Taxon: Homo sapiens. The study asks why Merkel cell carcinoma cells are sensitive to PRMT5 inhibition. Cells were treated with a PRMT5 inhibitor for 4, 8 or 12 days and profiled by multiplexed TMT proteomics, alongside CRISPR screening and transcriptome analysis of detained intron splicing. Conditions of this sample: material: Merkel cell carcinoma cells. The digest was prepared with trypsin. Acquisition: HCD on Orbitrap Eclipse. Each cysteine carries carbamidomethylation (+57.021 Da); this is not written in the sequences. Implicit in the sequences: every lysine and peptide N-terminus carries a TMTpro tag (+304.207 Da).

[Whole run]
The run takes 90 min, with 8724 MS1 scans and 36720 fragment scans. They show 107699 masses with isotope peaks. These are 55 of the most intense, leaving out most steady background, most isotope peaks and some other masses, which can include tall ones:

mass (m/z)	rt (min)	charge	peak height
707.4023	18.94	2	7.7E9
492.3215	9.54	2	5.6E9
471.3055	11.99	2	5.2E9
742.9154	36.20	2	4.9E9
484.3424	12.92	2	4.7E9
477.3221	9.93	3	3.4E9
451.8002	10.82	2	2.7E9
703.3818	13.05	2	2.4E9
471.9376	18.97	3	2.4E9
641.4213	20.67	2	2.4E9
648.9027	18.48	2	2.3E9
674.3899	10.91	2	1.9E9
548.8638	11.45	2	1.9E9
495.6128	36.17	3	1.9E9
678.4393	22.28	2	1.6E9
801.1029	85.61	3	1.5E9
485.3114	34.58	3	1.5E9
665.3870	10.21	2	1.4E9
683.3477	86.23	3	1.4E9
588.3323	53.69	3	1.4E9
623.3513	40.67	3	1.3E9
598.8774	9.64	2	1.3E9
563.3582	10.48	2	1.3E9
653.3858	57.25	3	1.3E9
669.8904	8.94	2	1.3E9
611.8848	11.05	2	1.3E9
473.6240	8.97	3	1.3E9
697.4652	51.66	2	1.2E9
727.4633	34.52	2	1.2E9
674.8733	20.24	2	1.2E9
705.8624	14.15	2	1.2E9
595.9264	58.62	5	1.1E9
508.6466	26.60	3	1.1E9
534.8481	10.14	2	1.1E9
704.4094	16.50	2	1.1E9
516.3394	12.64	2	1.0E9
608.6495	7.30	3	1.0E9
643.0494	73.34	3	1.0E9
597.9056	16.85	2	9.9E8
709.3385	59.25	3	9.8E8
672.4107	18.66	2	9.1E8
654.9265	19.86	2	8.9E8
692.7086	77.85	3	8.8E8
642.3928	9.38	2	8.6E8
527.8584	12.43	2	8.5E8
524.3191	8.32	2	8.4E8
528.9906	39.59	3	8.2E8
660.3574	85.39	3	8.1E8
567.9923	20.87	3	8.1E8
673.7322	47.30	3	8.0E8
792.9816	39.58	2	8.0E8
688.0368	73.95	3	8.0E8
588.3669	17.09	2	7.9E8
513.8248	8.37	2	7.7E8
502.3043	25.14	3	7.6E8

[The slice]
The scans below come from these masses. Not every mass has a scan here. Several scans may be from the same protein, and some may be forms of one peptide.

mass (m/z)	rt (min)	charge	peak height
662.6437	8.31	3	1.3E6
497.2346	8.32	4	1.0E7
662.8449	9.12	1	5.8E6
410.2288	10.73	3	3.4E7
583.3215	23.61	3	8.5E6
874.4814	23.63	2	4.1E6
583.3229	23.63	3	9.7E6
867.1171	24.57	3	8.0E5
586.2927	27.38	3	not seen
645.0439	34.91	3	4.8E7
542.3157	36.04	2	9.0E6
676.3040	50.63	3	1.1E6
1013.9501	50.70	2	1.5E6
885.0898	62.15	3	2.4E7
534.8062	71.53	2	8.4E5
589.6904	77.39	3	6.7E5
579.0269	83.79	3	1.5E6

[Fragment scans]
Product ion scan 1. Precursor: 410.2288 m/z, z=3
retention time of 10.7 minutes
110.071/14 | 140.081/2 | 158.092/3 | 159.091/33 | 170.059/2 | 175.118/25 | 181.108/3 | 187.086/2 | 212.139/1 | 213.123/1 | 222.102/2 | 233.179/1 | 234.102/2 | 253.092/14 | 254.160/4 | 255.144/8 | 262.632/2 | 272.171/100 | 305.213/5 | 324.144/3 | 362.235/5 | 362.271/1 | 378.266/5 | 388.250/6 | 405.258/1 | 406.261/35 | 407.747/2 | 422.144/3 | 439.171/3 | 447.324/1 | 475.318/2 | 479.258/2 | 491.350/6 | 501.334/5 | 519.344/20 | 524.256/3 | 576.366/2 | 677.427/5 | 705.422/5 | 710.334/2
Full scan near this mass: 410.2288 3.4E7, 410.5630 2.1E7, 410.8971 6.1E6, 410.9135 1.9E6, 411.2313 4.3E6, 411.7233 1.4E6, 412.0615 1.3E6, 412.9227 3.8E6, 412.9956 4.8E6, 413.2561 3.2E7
Matched peaks:
272.171,y2+
406.261,b1+
159.091,imm W
175.118,y1+
519.344,b2+
110.071,imm H
253.092,internal HD
255.144,y2-NH3+
491.350,a2+
378.266,a1+
501.334,b2-H2O+
677.427,a3+
305.213,whole tag
705.422,b3+
254.160,y2-H2O+
439.171,internal WHD
158.092,y1-NH3+
324.144,internal WH
524.256,y4+
262.632,y4++
710.334,y5+
479.258,b5++
Candidate: TLWHDPR
Assignment confidence: 99%
Next best: nothing close
From: Thrombospondin-1 (THBS1, P07996) (or a close relative)

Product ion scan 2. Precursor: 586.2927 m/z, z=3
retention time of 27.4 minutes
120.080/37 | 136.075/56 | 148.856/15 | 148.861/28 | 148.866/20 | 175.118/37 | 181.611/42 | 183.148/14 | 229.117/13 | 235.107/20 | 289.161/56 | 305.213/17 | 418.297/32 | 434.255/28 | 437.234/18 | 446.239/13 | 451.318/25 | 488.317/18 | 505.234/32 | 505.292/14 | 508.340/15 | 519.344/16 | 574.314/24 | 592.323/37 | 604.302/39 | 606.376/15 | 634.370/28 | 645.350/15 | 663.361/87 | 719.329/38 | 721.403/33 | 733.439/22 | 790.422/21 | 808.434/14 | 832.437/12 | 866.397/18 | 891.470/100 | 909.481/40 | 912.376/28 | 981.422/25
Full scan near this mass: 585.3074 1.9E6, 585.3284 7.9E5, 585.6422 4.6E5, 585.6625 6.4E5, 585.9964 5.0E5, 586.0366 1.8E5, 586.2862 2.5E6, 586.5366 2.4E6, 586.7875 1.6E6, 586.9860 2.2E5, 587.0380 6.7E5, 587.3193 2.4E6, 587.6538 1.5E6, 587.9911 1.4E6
Matched peaks:
891.470,b6+
663.361,b4+
289.161,y2+
604.302,y5+
719.329,y6+
592.323,b3+
175.118,y1+
120.080,imm F
505.234,y4+
434.255,b1+
981.422,y8+
574.314,b3-H2O+
866.397,y7+
305.213,whole tag
645.350,b4-H2O+
505.292,b2+
229.117,internal LD
Candidate: EASALDFDVTDNR
Assignment confidence: 99%
Next best: nothing close
From: Low-density lipoprotein receptor-related protein 6 (LRP6, O75581)

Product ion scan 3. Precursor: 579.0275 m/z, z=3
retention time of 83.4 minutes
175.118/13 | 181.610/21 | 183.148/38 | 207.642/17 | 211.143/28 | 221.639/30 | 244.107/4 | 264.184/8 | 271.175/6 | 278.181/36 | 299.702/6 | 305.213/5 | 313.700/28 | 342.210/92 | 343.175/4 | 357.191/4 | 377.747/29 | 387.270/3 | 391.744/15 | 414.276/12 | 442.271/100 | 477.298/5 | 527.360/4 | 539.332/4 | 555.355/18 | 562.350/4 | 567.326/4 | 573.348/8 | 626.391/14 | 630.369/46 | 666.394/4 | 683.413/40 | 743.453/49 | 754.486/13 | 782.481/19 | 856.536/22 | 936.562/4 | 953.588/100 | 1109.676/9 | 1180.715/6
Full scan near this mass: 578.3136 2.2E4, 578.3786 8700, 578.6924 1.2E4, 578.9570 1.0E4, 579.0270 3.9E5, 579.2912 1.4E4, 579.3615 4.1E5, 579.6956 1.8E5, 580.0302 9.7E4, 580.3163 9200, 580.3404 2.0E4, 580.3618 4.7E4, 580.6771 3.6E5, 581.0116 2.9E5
Matched peaks:
953.588,y8+
442.271,b1+
342.210,b4++
743.453,y6+
630.369,y5+
683.413,b4+
183.148,internal PL-CO
278.181,b2++
221.639,b1++
211.143,internal PL
313.700,b3++
856.536,y7+
782.481,b5+
555.355,b2+
391.744,b5++
626.391,b3+
754.486,a5+
175.118,y1+
414.276,a1+
1109.676,y10+
573.348,y4+
1180.715,y11+
271.175,y2-NH3+
477.298,y8++
305.213,whole tag
244.107,internal GW
343.175,internal GWV
666.394,internal PLIGWV
527.360,a2+
357.191,internal IGW
936.562,y8-NH3+
567.326,internal PLIGW
387.270,y3+
Candidate: HLAGVPLIGWVLR
Assignment confidence: 99%
Next best: nothing close
From: N-acylneuraminate cytidylyltransferase (CMAS, Q8NFW8)

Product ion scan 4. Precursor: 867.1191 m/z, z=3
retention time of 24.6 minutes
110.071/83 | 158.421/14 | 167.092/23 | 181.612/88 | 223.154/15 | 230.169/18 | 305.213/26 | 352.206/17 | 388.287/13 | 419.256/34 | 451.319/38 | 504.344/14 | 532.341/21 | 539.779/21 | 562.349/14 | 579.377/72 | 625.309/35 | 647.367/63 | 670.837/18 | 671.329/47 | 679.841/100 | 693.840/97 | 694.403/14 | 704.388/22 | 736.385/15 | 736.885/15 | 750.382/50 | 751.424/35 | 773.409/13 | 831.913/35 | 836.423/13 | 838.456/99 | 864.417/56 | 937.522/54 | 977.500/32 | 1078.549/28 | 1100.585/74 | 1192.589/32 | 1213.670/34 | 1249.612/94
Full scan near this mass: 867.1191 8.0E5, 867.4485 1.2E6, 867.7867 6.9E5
Matched peaks:
838.456,y5+
693.840,b10++
1249.612,b9+
110.071,imm H
1100.585,y7+
579.377,y2+
647.367,b3+
864.417,b5+
937.522,y6+
750.382,b11++
451.319,y1+
751.424,y4+
831.913,b12++
419.256,b1+
1213.670,y8+
1192.589,b8+
977.500,b6+
1078.549,b7+
305.213,whole tag
704.388,b4+
532.341,b2+
562.349,y2-NH3+
694.403,y3+
504.344,a2+
836.423,a5+
Candidate: NIDGCLTNGHIYVSGDQK
Assignment confidence: 99%
Next best: nothing close
From: N-acylneuraminate cytidylyltransferase (CMAS, Q8NFW8)

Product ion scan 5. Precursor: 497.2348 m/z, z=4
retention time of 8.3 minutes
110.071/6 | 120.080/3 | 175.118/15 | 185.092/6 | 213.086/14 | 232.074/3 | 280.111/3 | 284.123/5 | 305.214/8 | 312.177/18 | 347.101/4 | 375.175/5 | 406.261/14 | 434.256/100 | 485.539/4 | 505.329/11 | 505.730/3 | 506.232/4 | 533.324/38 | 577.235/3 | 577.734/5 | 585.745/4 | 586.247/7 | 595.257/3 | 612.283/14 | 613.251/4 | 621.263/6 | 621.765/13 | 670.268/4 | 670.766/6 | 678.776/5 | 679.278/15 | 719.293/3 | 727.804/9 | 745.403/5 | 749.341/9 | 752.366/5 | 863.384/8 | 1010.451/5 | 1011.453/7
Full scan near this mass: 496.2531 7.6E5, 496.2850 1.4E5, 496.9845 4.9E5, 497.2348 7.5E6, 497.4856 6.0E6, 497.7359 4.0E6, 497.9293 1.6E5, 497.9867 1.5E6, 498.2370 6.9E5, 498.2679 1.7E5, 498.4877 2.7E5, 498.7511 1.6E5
Matched peaks:
434.256,b1+
533.324,b2+
312.177,y2+
175.118,y1+
612.283,y5+
406.261,a1+
213.086,internal PD
505.329,a2+
749.341,y6+
863.384,y7+
305.214,whole tag
1011.453,y8+ M+1
110.071,imm H
185.092,internal PD-CO
621.263,y10++
1010.451,y8+
284.123,internal PDA
678.776,y11++
745.403,b4+
375.175,y6++
585.745,y9++
347.101,internal DAC
670.268,y11-NH3++
232.074,internal AC
577.235,y9-NH3++
120.080,imm F
595.257,y5-NH3+
505.730,y8++
Candidate: EVPDACFNHNGEHR
Assignment confidence: 99%
Next best: nothing close
From: Thrombospondin-1 (THBS1, P07996)

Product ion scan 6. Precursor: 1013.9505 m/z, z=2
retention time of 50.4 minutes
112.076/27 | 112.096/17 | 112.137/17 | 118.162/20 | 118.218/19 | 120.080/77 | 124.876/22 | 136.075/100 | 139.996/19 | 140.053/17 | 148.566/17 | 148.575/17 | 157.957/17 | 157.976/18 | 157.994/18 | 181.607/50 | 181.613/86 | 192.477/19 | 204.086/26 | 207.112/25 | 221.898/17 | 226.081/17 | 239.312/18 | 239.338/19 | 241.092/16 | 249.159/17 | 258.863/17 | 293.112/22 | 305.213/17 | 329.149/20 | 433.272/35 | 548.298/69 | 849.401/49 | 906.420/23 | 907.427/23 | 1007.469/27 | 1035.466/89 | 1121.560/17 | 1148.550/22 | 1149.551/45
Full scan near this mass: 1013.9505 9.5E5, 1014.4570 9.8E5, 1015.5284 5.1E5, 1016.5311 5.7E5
Matched peaks:
136.075,imm Y
1035.466,b6+
120.080,imm F
548.298,b2+
849.401,b4+
433.272,b1+
1007.469,a6+
907.427,b5+ M+1
906.420,b5+
1148.550,b7+
293.112,internal YE
329.149,y2+
305.213,whole tag
Candidate: QDWDGELYENGSFY
Assignment confidence: 99%
Next best: nothing close
From: N-acylneuraminate cytidylyltransferase (CMAS, Q8NFW8)

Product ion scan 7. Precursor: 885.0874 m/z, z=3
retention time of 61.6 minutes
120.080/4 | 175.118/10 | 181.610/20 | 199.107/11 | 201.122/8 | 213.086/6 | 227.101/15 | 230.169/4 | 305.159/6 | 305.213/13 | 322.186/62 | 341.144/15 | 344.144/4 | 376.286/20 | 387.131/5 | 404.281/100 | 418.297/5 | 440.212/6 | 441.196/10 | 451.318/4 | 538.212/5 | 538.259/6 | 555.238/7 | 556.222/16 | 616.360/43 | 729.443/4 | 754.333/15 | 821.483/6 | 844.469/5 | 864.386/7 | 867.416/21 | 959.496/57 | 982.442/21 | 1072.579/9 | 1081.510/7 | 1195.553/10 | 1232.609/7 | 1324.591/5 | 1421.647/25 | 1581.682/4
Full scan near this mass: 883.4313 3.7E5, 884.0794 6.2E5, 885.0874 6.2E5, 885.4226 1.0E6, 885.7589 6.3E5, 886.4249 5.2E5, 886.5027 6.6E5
Matched peaks:
404.281,b1+
322.186,y2+
959.496,b6+
616.360,b3+
1421.647,y12+
982.442,y8+
867.416,y7+
376.286,a1+
556.222,internal PDIDD
227.101,internal PE
754.333,y6+
341.144,internal PEN
305.213,whole tag
199.107,internal PE-CO
441.196,internal PDID
1195.553,y10+
175.118,y1+
1072.579,b7+
201.122,internal IS
555.238,internal PENVD
1232.609,b8+
1081.510,y9+
213.086,internal PD
538.259,y4+
305.159,y2-NH3+
440.212,internal PENV
844.469,b5+
1324.591,y11+
387.131,internal CPE
729.443,b4+
1581.682,y13+
120.080,imm F
344.144,internal DID
Candidate: VPDIDDICPENVDISETDFR
Assignment confidence: 99%
Next best: nothing close
From: Thrombospondin-1 (THBS1, P07996)

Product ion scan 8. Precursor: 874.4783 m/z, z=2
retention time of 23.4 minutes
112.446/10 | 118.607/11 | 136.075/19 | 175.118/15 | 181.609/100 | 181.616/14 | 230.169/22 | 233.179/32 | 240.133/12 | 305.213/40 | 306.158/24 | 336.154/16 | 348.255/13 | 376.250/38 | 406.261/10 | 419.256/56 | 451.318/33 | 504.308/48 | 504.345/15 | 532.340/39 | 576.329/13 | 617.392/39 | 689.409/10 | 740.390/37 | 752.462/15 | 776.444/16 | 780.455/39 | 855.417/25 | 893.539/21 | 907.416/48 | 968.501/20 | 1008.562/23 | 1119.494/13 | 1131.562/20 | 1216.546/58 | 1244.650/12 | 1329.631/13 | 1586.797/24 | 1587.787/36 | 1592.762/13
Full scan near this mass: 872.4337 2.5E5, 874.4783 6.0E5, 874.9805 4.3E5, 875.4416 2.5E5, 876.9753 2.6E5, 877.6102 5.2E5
Matched peaks:
504.308,b2+
305.213,whole tag
780.455,b4+
617.392,b3+
376.250,b1+
740.390,y3+
451.318,y1+
855.417,y4+
1008.562,b6+
893.539,b5+
1131.562,y6+
968.501,y5+
136.075,imm Y
752.462,a4+
348.255,a1+
1244.650,y7+
Candidate: AQLYIDCEK
Assignment confidence: 99%
Next best: nothing close
From: Thrombospondin-1 (THBS1, P07996)

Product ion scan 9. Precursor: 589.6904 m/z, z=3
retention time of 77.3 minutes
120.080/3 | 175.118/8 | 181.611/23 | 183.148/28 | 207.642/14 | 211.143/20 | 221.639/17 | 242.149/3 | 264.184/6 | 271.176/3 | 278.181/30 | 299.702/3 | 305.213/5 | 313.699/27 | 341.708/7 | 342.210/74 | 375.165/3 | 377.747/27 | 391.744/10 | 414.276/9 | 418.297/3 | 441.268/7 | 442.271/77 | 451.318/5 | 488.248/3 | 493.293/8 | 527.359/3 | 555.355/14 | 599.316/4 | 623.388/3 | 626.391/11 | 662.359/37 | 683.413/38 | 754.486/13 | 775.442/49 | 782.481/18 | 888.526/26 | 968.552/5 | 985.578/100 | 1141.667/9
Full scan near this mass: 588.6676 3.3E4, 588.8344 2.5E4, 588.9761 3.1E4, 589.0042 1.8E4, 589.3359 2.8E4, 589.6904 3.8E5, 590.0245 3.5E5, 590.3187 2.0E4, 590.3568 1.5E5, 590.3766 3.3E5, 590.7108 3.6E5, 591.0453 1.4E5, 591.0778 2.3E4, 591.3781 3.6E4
Against scan 3, the neutral mass is about 31.99 Da heavier. Recurring here: that scan's b2++, b3+, b3++, b4+, b4++, b5+, b5++ and y1+. Moved by the same mass, divided by the ion's charge: scan 3's y5+ to 662.359, y6+ to 775.442, y7+ to 888.526, y8+ to 985.578, y8++ to 493.293.
Matched peaks:
985.578,y8+
442.271,b1+
342.210,b4++
775.442,y6+
683.413,b4+
662.359,y5+
278.181,b2++
183.148,internal PL-CO
313.699,b3++
888.526,y7+
211.143,internal PL
782.481,b5+
221.639,b1++
555.355,b2+
754.486,a5+
626.391,b3+
391.744,b5++
1141.667,y10+
414.276,a1+
493.293,y8++
175.118,y1+
968.552,y8-NH3+
305.213,whole tag
599.316,internal PLIGW(+31.99)
527.359,a2+
242.149,internal LAG
375.165,internal GW(+31.99)V
488.248,internal IGW(+31.99)V
271.176,y2-NH3+
Candidate: HLAGVPLIGW(+31.99)VLR
Assignment confidence: 85%
Next best: nothing close
From: N-acylneuraminate cytidylyltransferase (CMAS, Q8NFW8)

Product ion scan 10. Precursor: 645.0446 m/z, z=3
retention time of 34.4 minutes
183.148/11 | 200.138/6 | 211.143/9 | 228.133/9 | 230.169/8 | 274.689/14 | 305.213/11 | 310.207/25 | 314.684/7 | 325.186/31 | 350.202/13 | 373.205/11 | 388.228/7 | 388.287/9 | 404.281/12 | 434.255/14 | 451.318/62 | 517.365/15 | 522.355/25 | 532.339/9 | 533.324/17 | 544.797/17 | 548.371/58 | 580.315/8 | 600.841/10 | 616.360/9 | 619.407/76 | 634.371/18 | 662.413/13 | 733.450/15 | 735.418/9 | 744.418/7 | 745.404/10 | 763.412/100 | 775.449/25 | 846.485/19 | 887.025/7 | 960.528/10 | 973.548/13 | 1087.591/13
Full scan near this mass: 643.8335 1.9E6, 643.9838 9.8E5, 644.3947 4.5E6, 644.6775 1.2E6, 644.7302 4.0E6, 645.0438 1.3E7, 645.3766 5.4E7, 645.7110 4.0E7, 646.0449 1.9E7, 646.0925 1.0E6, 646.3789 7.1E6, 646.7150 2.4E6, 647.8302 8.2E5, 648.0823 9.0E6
Matched peaks:
763.412,b4+
619.407,y3+
451.318,y1+
325.186,internal PLN
522.355,y2+
310.207,y3++
634.371,b3+
533.324,b2+
733.450,y4+
434.255,b1+
973.548,b6+
1087.591,b7+
305.213,whole tag
183.148,internal PL-CO
745.404,b4-H2O+
616.360,b3-H2O+
735.418,a4+
228.133,internal LN
211.143,internal PL
200.138,internal LN-CO
Candidate: EVTEPLNLNPAK
Assignment confidence: 99%
Next best: nothing close
From: N-acylneuraminate cytidylyltransferase (CMAS, Q8NFW8)

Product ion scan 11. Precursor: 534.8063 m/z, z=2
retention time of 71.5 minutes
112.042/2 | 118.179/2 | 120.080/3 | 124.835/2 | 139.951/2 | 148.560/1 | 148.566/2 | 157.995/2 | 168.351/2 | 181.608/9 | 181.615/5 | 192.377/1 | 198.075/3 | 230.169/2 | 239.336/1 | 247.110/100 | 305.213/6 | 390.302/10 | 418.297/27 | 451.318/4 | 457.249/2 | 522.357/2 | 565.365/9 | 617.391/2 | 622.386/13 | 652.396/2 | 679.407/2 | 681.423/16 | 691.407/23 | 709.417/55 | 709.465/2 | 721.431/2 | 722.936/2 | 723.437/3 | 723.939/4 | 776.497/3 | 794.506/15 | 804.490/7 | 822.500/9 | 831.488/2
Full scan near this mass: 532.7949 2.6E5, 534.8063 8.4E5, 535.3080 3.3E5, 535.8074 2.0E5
Matched peaks:
247.110,y2+
709.417,b4+
418.297,b1+
691.407,b4-H2O+
681.423,a4+
794.506,a5+
622.386,b3+
390.302,a1+
565.365,b2+
822.500,b5+
804.490,b5-H2O+
305.213,whole tag
120.080,imm F
Candidate: IFGSIPM
Assignment confidence: 95%
Next best: nothing close
From: Zinc finger CCHC domain-containing protein 8 (ZCCHC8, Q6NZY4)

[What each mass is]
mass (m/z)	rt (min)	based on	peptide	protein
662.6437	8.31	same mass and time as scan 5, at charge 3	EVPDACFNHNGEHR	THBS1
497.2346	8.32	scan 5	EVPDACFNHNGEHR	THBS1
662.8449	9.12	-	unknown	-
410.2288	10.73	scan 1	TLWHDPR	THBS1 (or a close relative)
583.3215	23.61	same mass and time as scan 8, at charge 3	AQLYIDCEK	THBS1
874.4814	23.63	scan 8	AQLYIDCEK	THBS1
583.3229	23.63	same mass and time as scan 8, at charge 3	AQLYIDCEK	THBS1
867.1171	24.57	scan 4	NIDGCLTNGHIYVSGDQK	CMAS
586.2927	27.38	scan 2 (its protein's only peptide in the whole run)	EASALDFDVTDNR	LRP6 (rests on one peptide)
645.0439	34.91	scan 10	EVTEPLNLNPAK	CMAS
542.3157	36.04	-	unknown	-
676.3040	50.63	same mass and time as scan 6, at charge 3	QDWDGELYENGSFY	CMAS
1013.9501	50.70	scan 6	QDWDGELYENGSFY	CMAS
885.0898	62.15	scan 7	VPDIDDICPENVDISETDFR	THBS1
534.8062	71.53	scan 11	IFGSIPM	ZCCHC8
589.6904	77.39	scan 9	HLAGVPLIGW(+31.99)VLR	CMAS
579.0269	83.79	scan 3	HLAGVPLIGWVLR	CMAS

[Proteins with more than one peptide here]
- Scans 1, 5, 7 and 8: 4 peptides of Thrombospondin-1 (THBS1, P07996). These scans cover residues 165-173, 594-607, 939-958 and 1092-1098 of its 1170 residues. 1 of the peptides could also come from a close relative.
- Scans 3, 4, 6, 9 and 10: 4 peptides of N-acylneuraminate cytidylyltransferase (CMAS, Q8NFW8). These scans cover residues 65-77, 189-200, 205-218 and 281-298 of its 434 residues.